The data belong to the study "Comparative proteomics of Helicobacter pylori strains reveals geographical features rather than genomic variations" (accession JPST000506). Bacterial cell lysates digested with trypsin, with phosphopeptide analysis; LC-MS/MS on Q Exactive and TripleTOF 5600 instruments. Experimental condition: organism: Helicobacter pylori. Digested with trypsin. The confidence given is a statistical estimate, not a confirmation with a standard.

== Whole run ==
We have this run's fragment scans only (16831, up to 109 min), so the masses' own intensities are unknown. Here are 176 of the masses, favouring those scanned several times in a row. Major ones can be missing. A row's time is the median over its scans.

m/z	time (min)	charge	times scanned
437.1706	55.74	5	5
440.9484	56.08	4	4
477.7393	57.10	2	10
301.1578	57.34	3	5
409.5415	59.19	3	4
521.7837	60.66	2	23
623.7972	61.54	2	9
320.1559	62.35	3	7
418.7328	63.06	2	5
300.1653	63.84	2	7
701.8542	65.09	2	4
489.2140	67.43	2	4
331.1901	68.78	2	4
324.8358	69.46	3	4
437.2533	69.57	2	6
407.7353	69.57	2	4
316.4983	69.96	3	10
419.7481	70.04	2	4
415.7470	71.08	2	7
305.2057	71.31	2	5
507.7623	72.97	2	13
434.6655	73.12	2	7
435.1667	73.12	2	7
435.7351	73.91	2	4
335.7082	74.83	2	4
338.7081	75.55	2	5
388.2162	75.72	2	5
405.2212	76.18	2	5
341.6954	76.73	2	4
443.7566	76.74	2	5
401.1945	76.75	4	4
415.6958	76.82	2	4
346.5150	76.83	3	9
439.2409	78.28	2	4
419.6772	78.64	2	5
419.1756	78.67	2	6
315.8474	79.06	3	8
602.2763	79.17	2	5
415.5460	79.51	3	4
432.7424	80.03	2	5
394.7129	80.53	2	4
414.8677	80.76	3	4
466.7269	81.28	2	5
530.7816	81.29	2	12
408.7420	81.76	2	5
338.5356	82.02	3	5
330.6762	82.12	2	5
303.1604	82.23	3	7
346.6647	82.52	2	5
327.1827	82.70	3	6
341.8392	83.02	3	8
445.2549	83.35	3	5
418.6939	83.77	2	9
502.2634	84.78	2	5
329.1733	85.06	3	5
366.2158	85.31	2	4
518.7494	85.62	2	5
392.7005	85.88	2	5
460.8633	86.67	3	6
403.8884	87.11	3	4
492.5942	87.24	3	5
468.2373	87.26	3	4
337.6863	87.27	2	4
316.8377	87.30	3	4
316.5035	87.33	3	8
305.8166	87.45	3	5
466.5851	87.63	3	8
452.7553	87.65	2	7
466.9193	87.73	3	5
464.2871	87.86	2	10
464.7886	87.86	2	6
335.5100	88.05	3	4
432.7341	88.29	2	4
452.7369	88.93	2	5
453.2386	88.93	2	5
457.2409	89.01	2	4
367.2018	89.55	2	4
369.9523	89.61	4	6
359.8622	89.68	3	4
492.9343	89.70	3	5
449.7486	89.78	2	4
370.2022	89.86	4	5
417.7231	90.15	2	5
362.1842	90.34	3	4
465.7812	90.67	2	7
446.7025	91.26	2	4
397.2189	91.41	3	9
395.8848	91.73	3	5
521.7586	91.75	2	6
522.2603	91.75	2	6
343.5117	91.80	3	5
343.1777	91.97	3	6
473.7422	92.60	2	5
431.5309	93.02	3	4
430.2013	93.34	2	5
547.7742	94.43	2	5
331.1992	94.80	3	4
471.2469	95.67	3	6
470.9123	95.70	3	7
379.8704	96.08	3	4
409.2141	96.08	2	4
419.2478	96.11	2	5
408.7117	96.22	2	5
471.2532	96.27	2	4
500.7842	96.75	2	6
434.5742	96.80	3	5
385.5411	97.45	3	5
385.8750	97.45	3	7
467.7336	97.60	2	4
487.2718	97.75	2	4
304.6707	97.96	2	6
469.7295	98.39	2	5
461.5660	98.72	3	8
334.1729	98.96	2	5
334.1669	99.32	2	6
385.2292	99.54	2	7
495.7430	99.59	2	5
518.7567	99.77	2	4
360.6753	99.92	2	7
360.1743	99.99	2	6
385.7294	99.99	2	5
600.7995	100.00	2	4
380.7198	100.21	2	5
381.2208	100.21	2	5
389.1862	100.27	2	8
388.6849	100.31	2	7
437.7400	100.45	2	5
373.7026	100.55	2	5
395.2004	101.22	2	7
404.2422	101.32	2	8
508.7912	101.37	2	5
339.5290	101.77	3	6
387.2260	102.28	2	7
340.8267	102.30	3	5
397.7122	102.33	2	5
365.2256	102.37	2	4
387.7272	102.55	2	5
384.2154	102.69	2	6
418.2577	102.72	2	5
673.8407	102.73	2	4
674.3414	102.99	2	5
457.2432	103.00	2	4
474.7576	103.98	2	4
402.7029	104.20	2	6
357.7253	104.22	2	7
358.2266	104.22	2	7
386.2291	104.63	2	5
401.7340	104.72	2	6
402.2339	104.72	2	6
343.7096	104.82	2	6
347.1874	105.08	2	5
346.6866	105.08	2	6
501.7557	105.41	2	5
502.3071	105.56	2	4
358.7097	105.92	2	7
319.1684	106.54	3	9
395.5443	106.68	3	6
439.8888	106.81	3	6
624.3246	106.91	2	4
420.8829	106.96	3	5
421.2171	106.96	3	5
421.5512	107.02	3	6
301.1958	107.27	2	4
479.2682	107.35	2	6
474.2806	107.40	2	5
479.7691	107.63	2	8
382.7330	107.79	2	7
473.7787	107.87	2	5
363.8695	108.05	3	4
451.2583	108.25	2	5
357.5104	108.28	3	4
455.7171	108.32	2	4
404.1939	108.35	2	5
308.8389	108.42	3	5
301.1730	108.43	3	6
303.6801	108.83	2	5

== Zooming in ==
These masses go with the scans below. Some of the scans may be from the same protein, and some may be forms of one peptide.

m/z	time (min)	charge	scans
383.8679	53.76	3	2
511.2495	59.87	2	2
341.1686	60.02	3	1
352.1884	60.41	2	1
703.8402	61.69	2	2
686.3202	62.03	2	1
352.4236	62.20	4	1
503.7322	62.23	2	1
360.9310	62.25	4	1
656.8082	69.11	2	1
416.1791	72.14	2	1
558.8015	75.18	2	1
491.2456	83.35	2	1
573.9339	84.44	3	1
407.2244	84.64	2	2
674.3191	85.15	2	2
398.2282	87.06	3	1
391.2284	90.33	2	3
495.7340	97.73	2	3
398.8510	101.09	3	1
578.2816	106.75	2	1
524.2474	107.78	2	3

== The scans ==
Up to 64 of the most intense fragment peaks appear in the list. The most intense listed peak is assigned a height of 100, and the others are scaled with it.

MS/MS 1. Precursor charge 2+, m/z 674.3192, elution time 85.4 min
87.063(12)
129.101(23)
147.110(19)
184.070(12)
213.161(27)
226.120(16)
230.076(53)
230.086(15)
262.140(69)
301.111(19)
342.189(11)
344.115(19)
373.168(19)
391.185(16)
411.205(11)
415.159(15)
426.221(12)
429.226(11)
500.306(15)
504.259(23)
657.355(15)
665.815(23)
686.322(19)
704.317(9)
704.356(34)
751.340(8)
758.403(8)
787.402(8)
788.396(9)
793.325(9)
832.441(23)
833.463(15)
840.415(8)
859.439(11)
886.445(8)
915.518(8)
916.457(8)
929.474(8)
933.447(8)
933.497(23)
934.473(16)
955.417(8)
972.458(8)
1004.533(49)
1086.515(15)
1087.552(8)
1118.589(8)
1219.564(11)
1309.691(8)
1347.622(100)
First choice: NDNATKAELEDK
Certainty: very high, 99%
Peak annotations:
262.140 y(2)
391.185 y(3)
504.259 y(4)
704.356 y(6)
832.441 y(7)
933.497 y(8)
1004.533 y(9)
1118.589 y(10)
230.076 b(2)
344.115 b(3)
415.159 b(4)
1086.515 b(10)
373.168 y(3)-H2O
686.322 y(6)-H2O
916.457 y(8)-NH3
665.815 precursor-NH3^2

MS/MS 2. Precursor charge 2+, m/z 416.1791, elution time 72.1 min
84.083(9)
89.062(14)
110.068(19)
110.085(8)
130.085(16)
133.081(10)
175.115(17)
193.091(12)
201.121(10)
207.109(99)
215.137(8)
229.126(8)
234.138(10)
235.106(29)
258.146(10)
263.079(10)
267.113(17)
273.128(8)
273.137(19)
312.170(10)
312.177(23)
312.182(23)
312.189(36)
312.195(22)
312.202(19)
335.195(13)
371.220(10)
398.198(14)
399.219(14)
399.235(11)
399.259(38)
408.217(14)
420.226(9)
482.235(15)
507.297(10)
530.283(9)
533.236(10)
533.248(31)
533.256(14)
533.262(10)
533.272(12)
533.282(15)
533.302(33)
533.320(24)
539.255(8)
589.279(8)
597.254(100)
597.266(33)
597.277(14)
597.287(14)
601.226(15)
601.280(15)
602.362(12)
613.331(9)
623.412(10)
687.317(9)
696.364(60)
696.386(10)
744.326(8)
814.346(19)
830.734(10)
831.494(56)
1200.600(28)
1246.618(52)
First choice: SFDM(ox)TSK
Certainty: very high, 98%
Peak annotations:
335.195 y(3)
482.235 y(4)
597.254 y(5)
744.326 y(6)
235.106 b(2)
130.085 y(1)-NH3
533.262 y(5)-CH4SO
207.109 a(2)

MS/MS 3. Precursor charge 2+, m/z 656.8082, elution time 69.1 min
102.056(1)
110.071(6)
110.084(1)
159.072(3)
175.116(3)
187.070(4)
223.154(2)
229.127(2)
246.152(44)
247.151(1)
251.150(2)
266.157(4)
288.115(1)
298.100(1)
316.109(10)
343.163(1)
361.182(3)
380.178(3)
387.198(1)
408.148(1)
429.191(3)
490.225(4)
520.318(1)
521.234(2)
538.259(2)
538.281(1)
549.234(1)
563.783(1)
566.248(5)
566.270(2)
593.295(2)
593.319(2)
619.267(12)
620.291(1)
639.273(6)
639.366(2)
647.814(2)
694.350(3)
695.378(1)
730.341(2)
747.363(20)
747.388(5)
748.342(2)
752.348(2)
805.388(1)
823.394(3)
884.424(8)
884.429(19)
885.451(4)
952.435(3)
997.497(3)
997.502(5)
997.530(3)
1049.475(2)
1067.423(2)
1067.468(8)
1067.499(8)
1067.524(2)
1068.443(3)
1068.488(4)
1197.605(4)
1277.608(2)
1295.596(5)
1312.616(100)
First choice: DAELHKEEDAR
Certainty: very high, 99%
Peak annotations:
175.116 y(1)
246.152 y(2)
361.182 y(3)
490.225 y(4)
619.267 y(5)
747.363 y(6)
884.424 y(7)
997.502 y(8)
563.783 y(9)^2
1197.605 y(10)
187.070 b(2)
316.109 b(3)
429.191 b(4)
566.248 b(5)
694.350 b(6)
823.394 b(7)
952.435 b(8)
1067.468 b(9)
229.127 y(2)-NH3
730.341 y(6)-NH3
298.100 b(3)-H2O
805.388 b(7)-H2O
288.115 a(3)
538.259 a(5)
647.814 precursor-H2O^2
1312.616 precursor
223.154 int. LH-CO
251.150 int. LH
102.056 imm. E
110.071 imm. H

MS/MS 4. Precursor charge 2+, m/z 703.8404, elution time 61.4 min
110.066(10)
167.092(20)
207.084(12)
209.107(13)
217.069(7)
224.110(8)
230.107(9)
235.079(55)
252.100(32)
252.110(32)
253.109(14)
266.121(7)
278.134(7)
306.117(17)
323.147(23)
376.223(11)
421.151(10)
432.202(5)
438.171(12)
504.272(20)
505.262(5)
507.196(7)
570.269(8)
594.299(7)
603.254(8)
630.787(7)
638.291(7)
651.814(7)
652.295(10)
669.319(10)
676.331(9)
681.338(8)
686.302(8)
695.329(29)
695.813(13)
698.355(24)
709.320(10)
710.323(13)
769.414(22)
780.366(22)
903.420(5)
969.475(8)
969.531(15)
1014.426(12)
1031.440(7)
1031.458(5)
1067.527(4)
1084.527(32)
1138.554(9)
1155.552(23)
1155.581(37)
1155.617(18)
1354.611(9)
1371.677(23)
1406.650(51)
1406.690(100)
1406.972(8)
First choice: NHADSLAH(cam)QTQK
Certainty: high, 90%
Peak annotations:
376.223 y(3)
504.272 y(4)
698.355 y(5)
1084.527 y(9)
1155.581 y(10)
252.110 b(2)
323.147 b(3)
438.171 b(4)
638.291 b(6)
709.320 b(7)
903.420 b(8)
1031.458 b(9)
630.787 b(11)^2
681.338 y(5)-NH3
1067.527 y(9)-NH3
1138.554 y(10)-NH3
235.079 b(2)-NH3
306.117 b(3)-NH3
421.151 b(4)-NH3
507.196 b(5)-H2O
1014.426 b(9)-NH3
224.110 a(2)
695.329 precursor-NH3^2

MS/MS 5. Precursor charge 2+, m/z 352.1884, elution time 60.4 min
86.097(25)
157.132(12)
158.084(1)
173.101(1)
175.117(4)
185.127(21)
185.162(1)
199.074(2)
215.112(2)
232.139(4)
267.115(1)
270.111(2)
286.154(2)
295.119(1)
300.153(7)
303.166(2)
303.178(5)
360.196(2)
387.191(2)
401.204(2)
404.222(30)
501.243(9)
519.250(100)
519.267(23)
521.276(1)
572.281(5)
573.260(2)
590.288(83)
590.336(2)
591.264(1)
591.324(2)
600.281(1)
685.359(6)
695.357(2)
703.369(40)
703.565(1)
First choice: IADTAGR
Certainty: very high, 99%
Peak annotations:
175.117 y(1)
232.139 y(2)
303.178 y(3)
404.222 y(4)
519.250 y(5)
590.288 y(6)
185.127 b(2)
300.153 b(3)
401.204 b(4)
215.112 y(2)-NH3
286.154 y(3)-NH3
501.243 y(5)-H2O
572.281 y(6)-H2O
573.260 y(6)-NH3
157.132 a(2)
703.369 precursor
86.097 imm. L/I

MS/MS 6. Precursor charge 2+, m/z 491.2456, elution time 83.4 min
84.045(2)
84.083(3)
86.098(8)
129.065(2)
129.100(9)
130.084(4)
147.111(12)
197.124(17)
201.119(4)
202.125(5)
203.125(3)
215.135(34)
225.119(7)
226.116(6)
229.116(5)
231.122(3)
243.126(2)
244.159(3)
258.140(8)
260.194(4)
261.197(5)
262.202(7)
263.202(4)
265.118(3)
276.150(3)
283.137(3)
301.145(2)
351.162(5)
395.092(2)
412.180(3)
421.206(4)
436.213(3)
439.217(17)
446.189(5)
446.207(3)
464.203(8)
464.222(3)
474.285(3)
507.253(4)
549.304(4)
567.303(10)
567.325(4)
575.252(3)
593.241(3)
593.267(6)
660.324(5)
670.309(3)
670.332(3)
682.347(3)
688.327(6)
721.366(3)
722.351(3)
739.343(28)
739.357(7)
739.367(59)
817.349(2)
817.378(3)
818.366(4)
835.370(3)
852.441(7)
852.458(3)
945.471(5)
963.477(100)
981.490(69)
First choice: EIGDKYEK
Certainty: very high, 99%
Peak annotations:
147.111 y(1)
276.150 y(2)
439.217 y(3)
567.303 y(4)
682.347 y(5)
739.367 y(6)
852.441 y(7)
835.370 b(7)
129.100 y(1)-H2O
130.084 y(1)-NH3
258.140 y(2)-H2O
421.206 y(3)-H2O
549.304 y(4)-H2O
225.119 b(2)-H2O
688.327 b(6)-H2O
817.378 b(7)-H2O
818.366 b(7)-NH3
215.135 a(2)
301.145 int. GDK
86.098 imm. L/I

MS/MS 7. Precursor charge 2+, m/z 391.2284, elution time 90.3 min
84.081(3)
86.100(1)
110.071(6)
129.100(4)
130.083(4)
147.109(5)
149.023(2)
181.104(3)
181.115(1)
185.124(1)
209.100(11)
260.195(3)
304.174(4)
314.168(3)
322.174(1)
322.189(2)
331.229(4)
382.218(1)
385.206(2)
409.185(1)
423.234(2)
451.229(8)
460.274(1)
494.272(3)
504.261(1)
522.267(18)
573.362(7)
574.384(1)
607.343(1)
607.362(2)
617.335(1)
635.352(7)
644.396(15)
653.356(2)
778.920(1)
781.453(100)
First choice: HALEALK
Certainty: very high, 99%
Peak annotations:
260.195 y(2)
331.229 y(3)
460.274 y(4)
573.362 y(5)
644.396 y(6)
209.100 b(2)
322.189 b(3)
451.229 b(4)
522.267 b(5)
635.352 b(6)
304.174 b(3)-H2O
504.261 b(5)-H2O
617.335 b(6)-H2O
423.234 a(4)
494.272 a(5)
781.453 precursor
314.168 int. ALE
385.206 int. ALEA
84.081 imm. K-NH3
110.071 imm. H

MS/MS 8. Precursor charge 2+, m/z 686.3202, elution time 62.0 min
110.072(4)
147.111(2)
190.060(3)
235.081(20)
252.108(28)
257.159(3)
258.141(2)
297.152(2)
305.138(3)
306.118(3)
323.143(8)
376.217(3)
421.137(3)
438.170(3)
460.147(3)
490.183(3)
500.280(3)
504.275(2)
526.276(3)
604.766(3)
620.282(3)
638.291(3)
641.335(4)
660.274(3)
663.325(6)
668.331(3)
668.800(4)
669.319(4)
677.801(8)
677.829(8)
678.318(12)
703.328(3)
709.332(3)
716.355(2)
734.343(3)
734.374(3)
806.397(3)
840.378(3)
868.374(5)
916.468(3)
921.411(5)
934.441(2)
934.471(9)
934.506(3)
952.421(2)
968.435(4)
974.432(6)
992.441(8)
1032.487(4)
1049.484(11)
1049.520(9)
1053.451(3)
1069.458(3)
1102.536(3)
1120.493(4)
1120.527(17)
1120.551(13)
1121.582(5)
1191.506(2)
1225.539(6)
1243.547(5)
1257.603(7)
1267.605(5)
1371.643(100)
First choice: no reliable match

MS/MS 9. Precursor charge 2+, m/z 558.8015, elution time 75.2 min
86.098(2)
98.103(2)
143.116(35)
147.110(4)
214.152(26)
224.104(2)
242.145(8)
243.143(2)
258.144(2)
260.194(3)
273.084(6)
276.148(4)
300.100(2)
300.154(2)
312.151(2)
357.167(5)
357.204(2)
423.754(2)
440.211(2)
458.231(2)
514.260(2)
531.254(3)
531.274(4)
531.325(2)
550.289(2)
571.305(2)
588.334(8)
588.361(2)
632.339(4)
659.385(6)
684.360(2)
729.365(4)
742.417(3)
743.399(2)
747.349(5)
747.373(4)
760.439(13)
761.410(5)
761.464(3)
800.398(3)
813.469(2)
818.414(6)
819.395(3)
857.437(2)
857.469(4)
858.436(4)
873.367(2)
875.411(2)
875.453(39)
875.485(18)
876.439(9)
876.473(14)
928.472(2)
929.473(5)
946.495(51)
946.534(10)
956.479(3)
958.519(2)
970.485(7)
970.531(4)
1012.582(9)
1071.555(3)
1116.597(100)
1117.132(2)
First choice: (cam)-IADTAGRVEK
Certainty: moderate, 80%
Peak annotations:
147.110 y(1)
531.325 y(4)
659.385 y(6)
760.439 y(7)
875.453 y(8)
946.495 y(9)
242.145 b(2)
458.231 b(4)
970.485 b(9)
258.144 y(2)-H2O
742.417 y(7)-H2O
743.399 y(7)-NH3
857.437 y(8)-H2O
858.436 y(8)-NH3
928.472 y(9)-H2O
929.473 y(9)-NH3
440.211 b(4)-H2O
143.116 a(1)
214.152 a(2)
550.289 precursor-NH3^2
1116.597 precursor
86.098 imm. L/I

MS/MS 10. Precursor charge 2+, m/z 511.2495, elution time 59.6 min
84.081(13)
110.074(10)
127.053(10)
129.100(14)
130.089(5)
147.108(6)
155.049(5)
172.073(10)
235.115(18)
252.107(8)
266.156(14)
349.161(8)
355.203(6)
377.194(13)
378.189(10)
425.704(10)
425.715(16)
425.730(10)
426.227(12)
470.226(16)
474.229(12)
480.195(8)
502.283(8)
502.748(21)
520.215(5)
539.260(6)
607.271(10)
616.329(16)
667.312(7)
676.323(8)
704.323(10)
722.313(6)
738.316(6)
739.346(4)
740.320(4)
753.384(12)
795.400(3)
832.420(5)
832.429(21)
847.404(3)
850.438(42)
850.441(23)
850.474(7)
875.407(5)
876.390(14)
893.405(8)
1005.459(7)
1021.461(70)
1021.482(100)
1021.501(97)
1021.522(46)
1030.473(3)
First choice: GNPHNFAHK
Certainty: very high, 99%
Peak annotations:
355.203 y(3)
502.283 y(4)
616.329 y(5)
753.384 y(6)
377.194 y(6)^2
850.438 y(7)
425.715 y(7)^2
172.073 b(2)
667.312 b(6)
875.407 b(8)
130.089 y(1)-NH3
474.229 y(8)-NH3^2
155.049 b(2)-NH3
252.107 b(5)-NH3^2
847.404 a(8)
502.748 precursor-NH3^2
1021.501 precursor
84.081 imm. K-NH3
110.074 imm. H

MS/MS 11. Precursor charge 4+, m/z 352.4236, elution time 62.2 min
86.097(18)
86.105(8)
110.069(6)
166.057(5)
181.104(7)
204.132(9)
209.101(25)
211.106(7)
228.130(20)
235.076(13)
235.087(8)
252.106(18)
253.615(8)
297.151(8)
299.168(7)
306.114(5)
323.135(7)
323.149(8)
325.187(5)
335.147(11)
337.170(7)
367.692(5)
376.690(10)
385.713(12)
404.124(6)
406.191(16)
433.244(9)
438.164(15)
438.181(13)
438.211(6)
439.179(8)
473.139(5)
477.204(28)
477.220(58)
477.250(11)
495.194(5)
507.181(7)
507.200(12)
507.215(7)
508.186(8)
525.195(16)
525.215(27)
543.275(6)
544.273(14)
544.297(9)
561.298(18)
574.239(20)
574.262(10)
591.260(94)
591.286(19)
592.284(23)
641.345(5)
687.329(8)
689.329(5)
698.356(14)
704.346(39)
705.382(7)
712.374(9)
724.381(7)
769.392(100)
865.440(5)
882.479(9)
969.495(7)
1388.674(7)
First choice: unassigned

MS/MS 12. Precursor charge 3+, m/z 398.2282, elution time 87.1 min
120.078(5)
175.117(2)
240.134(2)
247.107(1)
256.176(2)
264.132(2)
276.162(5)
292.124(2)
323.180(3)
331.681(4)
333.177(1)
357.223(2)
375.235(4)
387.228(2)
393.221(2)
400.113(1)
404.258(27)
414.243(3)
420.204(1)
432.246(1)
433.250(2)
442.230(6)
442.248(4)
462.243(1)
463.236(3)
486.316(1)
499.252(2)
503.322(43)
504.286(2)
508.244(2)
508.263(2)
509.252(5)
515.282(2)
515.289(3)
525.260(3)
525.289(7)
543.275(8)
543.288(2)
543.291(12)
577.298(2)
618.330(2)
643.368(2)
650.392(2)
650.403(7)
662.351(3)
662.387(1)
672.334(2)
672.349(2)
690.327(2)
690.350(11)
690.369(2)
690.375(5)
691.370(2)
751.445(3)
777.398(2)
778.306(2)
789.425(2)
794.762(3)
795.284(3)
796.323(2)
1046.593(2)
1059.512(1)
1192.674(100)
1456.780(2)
First choice: VRGETFVTRK
Certainty: very high, 99%
Peak annotations:
404.258 y(3)
503.322 y(4)
650.403 y(5)
751.445 y(6)
256.176 b(2)
442.248 b(4)
543.288 b(5)
690.350 b(6)
789.425 b(7)
1046.593 b(9)
387.228 y(3)-NH3
120.078 b(2)-NH3^2
672.349 b(6)-H2O
515.282 b(9)-NH3^2
414.243 a(4)
1192.674 precursor
357.223 int. VTR

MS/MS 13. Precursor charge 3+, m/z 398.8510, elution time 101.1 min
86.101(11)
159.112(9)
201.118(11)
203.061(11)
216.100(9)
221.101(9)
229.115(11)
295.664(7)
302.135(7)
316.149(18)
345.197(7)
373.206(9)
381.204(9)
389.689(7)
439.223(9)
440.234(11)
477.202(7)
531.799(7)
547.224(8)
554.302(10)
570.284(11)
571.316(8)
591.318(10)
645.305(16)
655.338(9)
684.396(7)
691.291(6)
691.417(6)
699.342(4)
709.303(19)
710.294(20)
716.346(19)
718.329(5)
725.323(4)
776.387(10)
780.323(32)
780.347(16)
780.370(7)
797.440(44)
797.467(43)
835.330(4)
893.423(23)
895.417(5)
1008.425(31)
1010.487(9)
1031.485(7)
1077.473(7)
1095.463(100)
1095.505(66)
First choice: VSDLAYM(ox)HDK
Certainty: high, 85%
Peak annotations:
709.303 y(5)
780.323 y(6)
893.423 y(7)
1095.463 y(9)
302.135 b(3)
645.305 y(5)-CH4SO
691.291 y(5)-H2O
1031.485 y(9)-CH4SO
1077.473 y(9)-H2O
159.112 a(2)
316.149 int. SDL

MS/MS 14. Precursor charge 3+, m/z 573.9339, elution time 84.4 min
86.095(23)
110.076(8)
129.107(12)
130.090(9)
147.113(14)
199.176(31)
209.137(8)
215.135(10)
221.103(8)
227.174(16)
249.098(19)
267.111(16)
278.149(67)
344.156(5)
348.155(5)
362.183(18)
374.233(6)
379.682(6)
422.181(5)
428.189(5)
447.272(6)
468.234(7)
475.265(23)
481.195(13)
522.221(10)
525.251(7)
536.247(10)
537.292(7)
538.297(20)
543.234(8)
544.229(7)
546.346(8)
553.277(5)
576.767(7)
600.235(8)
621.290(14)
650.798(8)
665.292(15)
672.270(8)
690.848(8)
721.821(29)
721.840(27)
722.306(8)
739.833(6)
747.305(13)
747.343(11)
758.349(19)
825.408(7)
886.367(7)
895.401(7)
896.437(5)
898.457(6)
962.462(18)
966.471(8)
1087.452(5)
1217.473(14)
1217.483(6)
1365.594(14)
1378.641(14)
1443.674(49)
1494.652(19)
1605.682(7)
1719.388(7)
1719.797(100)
First choice: IIEHM(ox)NAHHVEDMK
Certainty: very high, 99%
Peak annotations:
147.113 y(1)
278.149 y(2)
522.221 y(4)
621.290 y(5)
758.349 y(6)
379.682 y(6)^2
895.401 y(7)
747.305 y(12)^2
227.174 b(2)
825.408 b(7)
962.462 b(8)
721.821 b(12)^2
475.265 b(4)-H2O
898.457 b(8)-CH4SO
1378.641 b(12)-CH4SO
1719.797 precursor
86.095 imm. L/I

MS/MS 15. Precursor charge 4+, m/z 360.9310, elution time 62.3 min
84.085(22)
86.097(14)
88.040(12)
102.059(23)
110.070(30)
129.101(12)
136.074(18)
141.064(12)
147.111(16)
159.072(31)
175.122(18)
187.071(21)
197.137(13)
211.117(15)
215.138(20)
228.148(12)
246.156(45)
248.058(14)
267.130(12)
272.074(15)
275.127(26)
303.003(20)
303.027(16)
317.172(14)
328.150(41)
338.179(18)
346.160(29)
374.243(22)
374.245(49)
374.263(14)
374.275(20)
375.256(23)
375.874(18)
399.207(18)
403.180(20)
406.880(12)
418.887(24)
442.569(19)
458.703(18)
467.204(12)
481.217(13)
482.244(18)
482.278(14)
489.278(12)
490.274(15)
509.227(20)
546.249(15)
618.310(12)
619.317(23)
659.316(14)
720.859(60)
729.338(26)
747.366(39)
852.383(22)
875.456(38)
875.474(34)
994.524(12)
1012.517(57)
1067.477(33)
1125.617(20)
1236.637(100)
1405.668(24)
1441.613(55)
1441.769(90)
Against scan 3, this peptide measures about 128.09 Da heavier. Recurring here: that scan's b(2) and b(9). Moved by the same mass: that scan's y(2) to 374.245 (y(3) here), y(3) to 489.278 (y(4) here), y(4) to 618.310 (y(5) here), y(5) to 747.366 (y(6) here), y(6) to 875.456 (y(7) here).
First choice: DAELHKEEDARK
Certainty: very high, 99%
Peak annotations:
147.111 y(1)
374.245 y(3)
489.278 y(4)
618.310 y(5)
747.366 y(6)
875.456 y(7)
1012.517 y(8)
338.179 y(8)^3
1125.617 y(9)
375.874 y(9)^3
418.887 y(10)^3
442.569 y(11)^3
187.071 b(2)
1067.477 b(9)
129.101 y(1)-H2O
994.524 y(8)-H2O
1236.637 y(10)-H2O
619.317 y(10)-NH3^2
88.040 a(1)
720.859 precursor^2
86.097 imm. L/I
110.070 imm. H

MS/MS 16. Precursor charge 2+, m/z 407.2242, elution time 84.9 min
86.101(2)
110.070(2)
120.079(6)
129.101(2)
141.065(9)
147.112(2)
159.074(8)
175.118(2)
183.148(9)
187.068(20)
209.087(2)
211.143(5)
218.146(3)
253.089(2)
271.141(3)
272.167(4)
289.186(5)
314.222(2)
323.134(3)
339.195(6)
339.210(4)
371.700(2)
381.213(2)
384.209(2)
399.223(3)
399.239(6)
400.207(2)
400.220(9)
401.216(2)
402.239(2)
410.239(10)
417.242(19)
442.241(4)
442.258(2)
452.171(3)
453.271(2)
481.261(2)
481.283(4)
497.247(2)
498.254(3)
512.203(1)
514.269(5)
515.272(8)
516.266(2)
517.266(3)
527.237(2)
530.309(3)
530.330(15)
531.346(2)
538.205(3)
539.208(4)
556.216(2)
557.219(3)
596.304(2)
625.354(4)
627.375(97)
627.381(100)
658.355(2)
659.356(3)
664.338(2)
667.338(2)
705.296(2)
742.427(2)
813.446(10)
First choice: ADPIQAAK
Certainty: very high, 99%
Peak annotations:
147.112 y(1)
218.146 y(2)
289.186 y(3)
417.242 y(4)
530.330 y(5)
627.381 y(6)
187.068 b(2)
596.304 b(6)
667.338 b(7)
129.101 y(1)-H2O
400.220 y(4)-NH3
159.074 a(2)
813.446 precursor
183.148 int. PI-CO
211.143 int. PI
271.141 int. QAA
410.239 int. PIQA

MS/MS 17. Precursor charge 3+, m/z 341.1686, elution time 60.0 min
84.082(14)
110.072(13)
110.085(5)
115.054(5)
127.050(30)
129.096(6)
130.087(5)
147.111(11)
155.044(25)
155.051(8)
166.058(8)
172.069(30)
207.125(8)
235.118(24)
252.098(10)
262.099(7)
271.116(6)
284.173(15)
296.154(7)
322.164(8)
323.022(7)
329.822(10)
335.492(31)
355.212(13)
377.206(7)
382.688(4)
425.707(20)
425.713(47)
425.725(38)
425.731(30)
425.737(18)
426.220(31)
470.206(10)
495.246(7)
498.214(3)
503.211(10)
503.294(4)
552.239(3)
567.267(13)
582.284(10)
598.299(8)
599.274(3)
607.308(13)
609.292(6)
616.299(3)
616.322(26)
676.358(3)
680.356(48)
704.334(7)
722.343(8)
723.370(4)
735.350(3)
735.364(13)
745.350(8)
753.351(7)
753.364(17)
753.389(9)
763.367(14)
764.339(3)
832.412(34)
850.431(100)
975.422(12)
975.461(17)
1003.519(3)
The same neutral mass as scan 10, in a different charge state and at about the same time. Recurring here: scan 10's b(2), y(3), y(5), y(6), y(7) and y(7)^2.
First choice: GNPHNFAHK
Certainty: very high, 99%
Peak annotations:
147.111 y(1)
284.173 y(2)
355.212 y(3)
616.322 y(5)
753.389 y(6)
850.431 y(7)
425.725 y(7)^2
322.164 y(8)^3
172.069 b(2)
130.087 y(1)-NH3
155.044 b(2)-NH3
252.098 b(3)-NH3
335.492 precursor-NH3^3
567.267 int. PHNFA
84.082 imm. K-NH3
110.072 imm. H

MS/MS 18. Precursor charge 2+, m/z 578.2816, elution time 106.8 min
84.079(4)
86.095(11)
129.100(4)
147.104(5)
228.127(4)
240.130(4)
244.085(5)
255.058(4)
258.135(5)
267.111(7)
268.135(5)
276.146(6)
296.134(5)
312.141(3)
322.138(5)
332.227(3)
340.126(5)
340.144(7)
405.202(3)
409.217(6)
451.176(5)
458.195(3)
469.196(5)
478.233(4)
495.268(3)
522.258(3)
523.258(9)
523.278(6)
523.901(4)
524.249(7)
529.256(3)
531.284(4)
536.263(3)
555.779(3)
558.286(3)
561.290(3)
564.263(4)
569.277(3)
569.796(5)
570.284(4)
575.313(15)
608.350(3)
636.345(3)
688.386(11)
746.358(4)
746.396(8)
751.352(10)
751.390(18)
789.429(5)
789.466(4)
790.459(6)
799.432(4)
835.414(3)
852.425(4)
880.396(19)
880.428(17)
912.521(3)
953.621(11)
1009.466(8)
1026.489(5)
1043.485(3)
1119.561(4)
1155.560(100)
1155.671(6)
First choice: H(cam)TLNLDEEK
Certainty: very low, 35%
Other contenders: (cam)-HTLNLDEEK - very low, 30%
Same sequence; the site is what is uncertain.
Peak annotations (top candidate):
405.202 y(3)
296.134 b(2)
409.217 b(3)
523.258 b(4)
636.345 b(5)
880.428 b(7)
1009.466 b(8)
129.100 y(1)-H2O
268.135 a(2)
495.268 a(4)
608.350 a(5)
852.425 a(7)
569.277 precursor-H2O^2
1155.560 precursor
86.095 imm. L/I

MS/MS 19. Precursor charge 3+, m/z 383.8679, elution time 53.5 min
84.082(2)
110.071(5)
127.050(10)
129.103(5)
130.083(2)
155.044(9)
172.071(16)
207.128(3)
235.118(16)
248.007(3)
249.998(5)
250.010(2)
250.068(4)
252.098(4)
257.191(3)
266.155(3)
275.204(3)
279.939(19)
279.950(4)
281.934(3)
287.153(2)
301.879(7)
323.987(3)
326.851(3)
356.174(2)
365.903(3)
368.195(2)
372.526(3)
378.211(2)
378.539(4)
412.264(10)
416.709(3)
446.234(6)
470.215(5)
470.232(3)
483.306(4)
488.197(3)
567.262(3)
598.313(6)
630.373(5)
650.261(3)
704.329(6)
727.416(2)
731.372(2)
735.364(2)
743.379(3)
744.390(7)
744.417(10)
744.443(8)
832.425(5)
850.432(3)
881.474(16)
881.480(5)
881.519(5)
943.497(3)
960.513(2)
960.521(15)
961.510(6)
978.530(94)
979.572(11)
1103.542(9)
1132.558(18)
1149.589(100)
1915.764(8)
Relative to scan 10, the neutral mass is about 128.10 Da heavier. Shared peaks include that scan's b(2). Moved by the same mass: that scan's y(3) to 483.306 (y(4) here), y(4) to 630.373 (y(5) here), y(5) to 744.417 (y(6) here), y(6) to 881.474 (y(7) here), y(7) to 978.530 (y(8) here).
First choice: GNPHNFAHKK
Certainty: very high, 99%
Peak annotations:
275.204 y(2)
412.264 y(3)
483.306 y(4)
630.373 y(5)
744.417 y(6)
881.474 y(7)
978.530 y(8)
172.071 b(2)
129.103 y(1)-H2O
961.510 y(8)-NH3
155.044 b(2)-NH3
252.098 b(3)-NH3
650.261 b(6)-NH3
1149.589 precursor
356.174 int. FAH
470.215 int. HNFA
704.329 int. PHNFAH
84.082 imm. K-NH3
110.071 imm. H

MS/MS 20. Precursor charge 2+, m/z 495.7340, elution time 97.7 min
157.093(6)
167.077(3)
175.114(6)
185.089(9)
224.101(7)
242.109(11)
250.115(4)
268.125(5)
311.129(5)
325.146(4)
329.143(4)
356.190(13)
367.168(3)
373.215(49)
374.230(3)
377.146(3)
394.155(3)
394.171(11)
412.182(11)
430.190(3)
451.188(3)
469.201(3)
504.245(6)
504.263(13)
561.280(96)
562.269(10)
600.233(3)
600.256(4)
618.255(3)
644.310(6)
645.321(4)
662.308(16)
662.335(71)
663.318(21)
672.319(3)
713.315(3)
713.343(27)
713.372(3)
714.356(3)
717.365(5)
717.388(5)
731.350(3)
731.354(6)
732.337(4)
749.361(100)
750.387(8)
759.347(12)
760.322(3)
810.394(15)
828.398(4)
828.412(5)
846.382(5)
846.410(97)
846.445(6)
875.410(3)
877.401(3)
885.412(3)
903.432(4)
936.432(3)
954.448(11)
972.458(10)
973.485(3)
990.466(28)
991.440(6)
First choice: SGPSTGMPTR
Certainty: very high, 99%
Peak annotations:
373.215 y(3)
504.263 y(4)
561.280 y(5)
662.335 y(6)
749.361 y(7)
846.410 y(8)
903.432 y(9)
242.109 b(3)
329.143 b(4)
430.190 b(5)
618.255 b(7)
356.190 y(3)-NH3
644.310 y(6)-H2O
731.350 y(7)-H2O
732.337 y(7)-NH3
828.398 y(8)-H2O
885.412 y(9)-H2O
224.101 b(3)-H2O
311.129 b(4)-H2O
412.182 b(5)-H2O
469.201 b(6)-H2O
600.233 b(7)-H2O
990.466 precursor
185.089 int. PS
377.146 int. STGM

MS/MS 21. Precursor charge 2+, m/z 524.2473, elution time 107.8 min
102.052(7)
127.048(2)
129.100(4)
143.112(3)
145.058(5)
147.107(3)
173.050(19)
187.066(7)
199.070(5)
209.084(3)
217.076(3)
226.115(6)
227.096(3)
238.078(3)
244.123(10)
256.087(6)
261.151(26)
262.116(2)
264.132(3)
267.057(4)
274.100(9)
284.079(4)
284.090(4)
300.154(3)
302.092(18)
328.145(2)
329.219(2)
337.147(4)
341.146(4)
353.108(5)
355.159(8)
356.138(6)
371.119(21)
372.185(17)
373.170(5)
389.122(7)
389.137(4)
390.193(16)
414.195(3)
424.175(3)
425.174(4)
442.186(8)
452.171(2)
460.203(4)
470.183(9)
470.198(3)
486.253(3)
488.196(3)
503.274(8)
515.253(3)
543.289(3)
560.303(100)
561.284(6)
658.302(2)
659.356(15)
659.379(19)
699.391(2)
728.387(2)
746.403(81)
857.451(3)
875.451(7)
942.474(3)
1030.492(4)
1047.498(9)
First choice: DGESVGIENK
Certainty: low, 50%
Other contenders: DGESVGLENK - low, 50%
These differ only by I and L, which have the same mass.
Peak annotations (top candidate):
261.151 y(2)
390.193 y(3)
503.274 y(4)
560.303 y(5)
659.379 y(6)
746.403 y(7)
875.451 y(8)
389.137 b(4)
488.196 b(5)
658.302 b(7)
372.185 y(3)-H2O
373.170 y(3)-NH3
486.253 y(4)-NH3
728.387 y(7)-H2O
857.451 y(8)-H2O
284.090 b(3)-H2O
371.119 b(4)-H2O
470.183 b(5)-H2O
145.058 a(2)
274.100 a(3)
460.203 a(5)
515.253 precursor-H2O^2
1047.498 precursor
300.154 int. GIE
414.195 int. GIEN

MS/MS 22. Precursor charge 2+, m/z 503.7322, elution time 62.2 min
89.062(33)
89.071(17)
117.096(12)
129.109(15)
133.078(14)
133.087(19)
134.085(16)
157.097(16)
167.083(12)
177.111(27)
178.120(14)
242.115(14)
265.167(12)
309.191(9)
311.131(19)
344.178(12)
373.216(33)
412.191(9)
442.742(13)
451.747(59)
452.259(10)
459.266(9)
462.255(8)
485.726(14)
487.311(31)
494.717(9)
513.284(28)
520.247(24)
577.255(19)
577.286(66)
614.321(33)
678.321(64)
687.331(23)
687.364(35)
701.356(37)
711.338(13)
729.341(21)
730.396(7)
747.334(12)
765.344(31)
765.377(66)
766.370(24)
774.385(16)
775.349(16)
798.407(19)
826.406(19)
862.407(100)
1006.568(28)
Against scan 20, the neutral mass is about 16.00 Da heavier. Shared peaks include scan 20's b(3) and y(3). Moved by the same mass: that scan's y(4) to 520.247, y(5) to 577.286, y(6) to 678.321, y(7) to 765.344, y(8) to 862.407.
First choice: SGPSTGM(ox)PTR
Certainty: very high, 99%
Peak annotations:
373.216 y(3)
520.247 y(4)
577.286 y(5)
678.321 y(6)
765.344 y(7)
862.407 y(8)
242.115 b(3)
614.321 y(6)-CH4SO
701.356 y(7)-CH4SO
747.334 y(7)-H2O
798.407 y(8)-CH4SO
311.131 b(4)-H2O
412.191 b(5)-H2O

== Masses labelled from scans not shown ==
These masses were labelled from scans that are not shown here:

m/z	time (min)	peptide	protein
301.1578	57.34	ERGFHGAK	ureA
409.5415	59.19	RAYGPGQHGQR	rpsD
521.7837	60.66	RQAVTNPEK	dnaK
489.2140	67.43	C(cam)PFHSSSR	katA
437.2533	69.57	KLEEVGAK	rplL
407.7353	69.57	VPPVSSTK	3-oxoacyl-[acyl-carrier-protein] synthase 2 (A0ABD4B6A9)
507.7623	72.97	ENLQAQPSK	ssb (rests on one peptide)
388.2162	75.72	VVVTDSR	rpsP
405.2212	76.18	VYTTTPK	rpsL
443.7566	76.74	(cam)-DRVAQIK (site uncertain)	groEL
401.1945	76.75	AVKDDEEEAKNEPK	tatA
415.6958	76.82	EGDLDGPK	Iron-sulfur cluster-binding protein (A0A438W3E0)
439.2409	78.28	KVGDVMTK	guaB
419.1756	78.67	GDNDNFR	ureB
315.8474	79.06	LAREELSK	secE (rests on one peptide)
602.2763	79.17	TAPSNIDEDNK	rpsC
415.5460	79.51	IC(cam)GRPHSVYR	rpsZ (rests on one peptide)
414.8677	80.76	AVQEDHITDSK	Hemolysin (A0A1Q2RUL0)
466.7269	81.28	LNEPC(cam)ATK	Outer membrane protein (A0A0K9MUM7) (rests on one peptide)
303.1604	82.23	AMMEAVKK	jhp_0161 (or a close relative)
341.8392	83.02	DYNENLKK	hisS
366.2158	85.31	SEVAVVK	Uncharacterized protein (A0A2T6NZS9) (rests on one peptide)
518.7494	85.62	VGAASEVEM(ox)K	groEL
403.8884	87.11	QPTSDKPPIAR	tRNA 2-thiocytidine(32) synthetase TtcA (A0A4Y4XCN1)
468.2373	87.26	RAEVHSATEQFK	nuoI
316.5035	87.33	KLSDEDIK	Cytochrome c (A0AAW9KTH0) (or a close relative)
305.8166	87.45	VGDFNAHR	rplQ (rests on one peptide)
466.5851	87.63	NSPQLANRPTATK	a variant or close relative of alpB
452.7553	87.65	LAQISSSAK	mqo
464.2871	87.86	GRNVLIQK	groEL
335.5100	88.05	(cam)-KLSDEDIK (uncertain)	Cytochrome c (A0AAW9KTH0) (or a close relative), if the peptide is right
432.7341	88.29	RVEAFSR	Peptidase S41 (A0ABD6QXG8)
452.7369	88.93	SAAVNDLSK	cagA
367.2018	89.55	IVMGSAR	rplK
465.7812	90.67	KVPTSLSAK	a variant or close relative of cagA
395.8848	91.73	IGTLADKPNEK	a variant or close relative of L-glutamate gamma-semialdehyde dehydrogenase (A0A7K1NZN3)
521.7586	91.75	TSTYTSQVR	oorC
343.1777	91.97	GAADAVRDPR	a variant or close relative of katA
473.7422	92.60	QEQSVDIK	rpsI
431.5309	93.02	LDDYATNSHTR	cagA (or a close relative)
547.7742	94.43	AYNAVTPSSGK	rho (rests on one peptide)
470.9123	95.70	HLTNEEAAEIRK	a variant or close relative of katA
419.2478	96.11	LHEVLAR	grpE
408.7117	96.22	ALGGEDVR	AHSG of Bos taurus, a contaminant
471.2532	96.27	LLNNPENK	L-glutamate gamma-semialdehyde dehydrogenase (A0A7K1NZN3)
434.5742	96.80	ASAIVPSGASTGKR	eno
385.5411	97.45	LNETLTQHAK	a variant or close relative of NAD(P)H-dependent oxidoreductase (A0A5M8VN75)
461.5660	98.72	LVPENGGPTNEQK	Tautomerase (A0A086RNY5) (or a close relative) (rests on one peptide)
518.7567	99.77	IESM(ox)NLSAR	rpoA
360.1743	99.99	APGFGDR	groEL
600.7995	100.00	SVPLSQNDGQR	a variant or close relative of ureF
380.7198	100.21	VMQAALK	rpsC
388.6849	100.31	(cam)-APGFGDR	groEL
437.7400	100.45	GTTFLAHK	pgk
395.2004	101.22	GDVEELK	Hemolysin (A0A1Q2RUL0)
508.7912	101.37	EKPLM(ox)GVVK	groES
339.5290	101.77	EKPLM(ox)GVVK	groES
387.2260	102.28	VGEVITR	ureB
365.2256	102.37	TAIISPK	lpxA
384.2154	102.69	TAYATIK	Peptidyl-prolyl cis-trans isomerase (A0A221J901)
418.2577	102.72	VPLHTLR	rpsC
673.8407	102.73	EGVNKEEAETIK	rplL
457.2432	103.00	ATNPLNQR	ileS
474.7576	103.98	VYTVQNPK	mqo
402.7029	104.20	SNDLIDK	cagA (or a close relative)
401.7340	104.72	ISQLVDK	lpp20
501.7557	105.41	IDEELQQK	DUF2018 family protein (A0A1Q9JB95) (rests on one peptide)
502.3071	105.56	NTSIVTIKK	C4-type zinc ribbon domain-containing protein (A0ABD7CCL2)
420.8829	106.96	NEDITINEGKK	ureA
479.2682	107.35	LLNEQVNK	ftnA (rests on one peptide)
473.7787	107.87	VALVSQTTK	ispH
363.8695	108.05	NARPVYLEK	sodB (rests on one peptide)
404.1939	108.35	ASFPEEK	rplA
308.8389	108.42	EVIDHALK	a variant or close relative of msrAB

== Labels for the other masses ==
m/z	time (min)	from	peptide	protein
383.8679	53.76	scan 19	GNPHNFAHKK	hugZ
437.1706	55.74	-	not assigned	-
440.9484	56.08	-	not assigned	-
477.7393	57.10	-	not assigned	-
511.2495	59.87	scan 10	GNPHNFAHK	hugZ
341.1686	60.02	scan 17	GNPHNFAHK	hugZ
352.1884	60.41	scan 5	IADTAGR	rpmE
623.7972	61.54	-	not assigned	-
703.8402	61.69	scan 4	NHADSLAH(cam)QTQK	dnaK
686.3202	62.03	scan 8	not assigned	-
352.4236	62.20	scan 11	not assigned	-
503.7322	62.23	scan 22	SGPSTGM(ox)PTR	2-oxoglutarate synthase subunit alpha (A0A7K1P0Y5)
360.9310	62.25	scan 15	DAELHKEEDARK	dnaK
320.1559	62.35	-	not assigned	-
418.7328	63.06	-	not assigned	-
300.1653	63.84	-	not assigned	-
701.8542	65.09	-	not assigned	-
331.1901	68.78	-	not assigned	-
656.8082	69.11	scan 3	DAELHKEEDAR	dnaK
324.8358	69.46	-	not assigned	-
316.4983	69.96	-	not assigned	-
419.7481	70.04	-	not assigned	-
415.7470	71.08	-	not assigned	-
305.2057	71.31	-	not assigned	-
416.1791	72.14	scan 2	SFDM(ox)TSK	a variant or close relative of hopE
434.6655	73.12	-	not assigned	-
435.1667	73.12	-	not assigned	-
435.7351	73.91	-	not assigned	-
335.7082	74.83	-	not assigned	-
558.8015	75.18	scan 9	(cam)-IADTAGRVEK (uncertain)	rpmE, if the peptide is right
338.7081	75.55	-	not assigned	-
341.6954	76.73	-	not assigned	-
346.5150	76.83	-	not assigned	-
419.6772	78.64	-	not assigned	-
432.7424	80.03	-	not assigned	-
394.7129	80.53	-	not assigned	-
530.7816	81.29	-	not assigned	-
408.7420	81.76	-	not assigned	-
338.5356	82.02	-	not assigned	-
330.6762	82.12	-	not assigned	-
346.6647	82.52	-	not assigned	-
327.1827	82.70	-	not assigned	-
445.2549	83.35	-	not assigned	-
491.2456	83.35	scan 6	EIGDKYEK	2-oxoglutarate synthase subunit alpha (A0A7K1P0Y5)
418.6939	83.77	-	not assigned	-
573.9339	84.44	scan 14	IIEHM(ox)NAHHVEDMK	hugZ
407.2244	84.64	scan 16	ADPIQAAK	a variant or close relative of Nickel-dependent hydrogenase large subunit (A0A7K1P1Y1)
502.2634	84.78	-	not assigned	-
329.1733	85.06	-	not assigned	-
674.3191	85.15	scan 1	NDNATKAELEDK	dnaK
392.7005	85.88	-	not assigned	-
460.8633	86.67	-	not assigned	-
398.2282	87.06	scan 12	VRGETFVTRK	gmd
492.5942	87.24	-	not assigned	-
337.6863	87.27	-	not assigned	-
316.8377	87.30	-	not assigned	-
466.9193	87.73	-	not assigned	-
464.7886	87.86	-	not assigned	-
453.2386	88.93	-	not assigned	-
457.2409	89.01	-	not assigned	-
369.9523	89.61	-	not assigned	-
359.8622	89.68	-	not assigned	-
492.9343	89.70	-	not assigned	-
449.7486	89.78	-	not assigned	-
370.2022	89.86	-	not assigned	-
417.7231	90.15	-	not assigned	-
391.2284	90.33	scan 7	HALEALK	oorC
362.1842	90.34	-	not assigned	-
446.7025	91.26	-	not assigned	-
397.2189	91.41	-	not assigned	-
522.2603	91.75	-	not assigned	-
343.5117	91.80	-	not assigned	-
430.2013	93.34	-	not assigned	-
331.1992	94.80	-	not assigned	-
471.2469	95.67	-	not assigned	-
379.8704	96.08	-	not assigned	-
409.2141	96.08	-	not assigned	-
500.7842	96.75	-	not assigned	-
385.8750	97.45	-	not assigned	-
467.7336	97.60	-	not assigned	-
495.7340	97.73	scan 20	SGPSTGMPTR	2-oxoglutarate synthase subunit alpha (A0A7K1P0Y5)
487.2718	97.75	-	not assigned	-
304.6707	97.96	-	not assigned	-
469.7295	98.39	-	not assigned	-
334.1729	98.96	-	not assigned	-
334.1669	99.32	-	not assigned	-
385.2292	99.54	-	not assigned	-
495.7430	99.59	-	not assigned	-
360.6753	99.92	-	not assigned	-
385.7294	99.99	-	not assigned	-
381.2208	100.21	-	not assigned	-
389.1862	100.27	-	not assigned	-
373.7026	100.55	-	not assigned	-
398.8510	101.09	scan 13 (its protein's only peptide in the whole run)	VSDLAYM(ox)HDK	SH3 domain-containing protein (A0AAE7TRY4) (rests on one peptide)
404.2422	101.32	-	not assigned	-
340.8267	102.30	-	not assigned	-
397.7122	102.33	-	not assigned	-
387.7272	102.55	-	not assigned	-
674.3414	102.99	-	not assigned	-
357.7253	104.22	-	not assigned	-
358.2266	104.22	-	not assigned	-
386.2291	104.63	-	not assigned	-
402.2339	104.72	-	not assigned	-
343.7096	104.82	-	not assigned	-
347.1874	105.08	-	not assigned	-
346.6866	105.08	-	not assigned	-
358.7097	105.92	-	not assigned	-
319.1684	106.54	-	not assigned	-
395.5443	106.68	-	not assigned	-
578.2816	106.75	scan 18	H(cam)TLNLDEEK (only a guess)	pepF1, if the peptide is right
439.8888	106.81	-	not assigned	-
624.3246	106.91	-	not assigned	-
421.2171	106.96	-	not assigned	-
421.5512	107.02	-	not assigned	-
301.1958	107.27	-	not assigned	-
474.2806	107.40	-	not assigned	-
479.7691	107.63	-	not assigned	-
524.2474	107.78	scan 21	DGESVGIENK (I or L uncertain)	Nickel-dependent hydrogenase large subunit (A0A7K1P1Y1)
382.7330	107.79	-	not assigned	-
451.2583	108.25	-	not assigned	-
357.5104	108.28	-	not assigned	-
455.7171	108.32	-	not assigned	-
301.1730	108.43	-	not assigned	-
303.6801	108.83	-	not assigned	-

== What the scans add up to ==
- Scans 1, 3, 4 and 15: 4 peptides of Chaperone protein DnaK (dnaK, Q9ZMW4). These scans cover residues 512-523, 531-542 and 572-583 of its 620 residues.
- Scans 6, 20 and 22: 2 peptides of 2-oxoglutarate synthase subunit alpha (F7218_05775, A0A7K1P0Y5). These scans cover residues 107-116 and 322-329 of its 375 residues.
- Scans 10, 14, 17 and 19: 3 peptides of Heme oxygenase HugZ (hugZ, O25087). These scans cover residues 5-18 and 242-251 of its 251 residues.
- Scans 16 and 21: 2 peptides of Nickel-dependent hydrogenase large subunit (F7218_07490, A0A7K1P1Y1) or of its close relatives.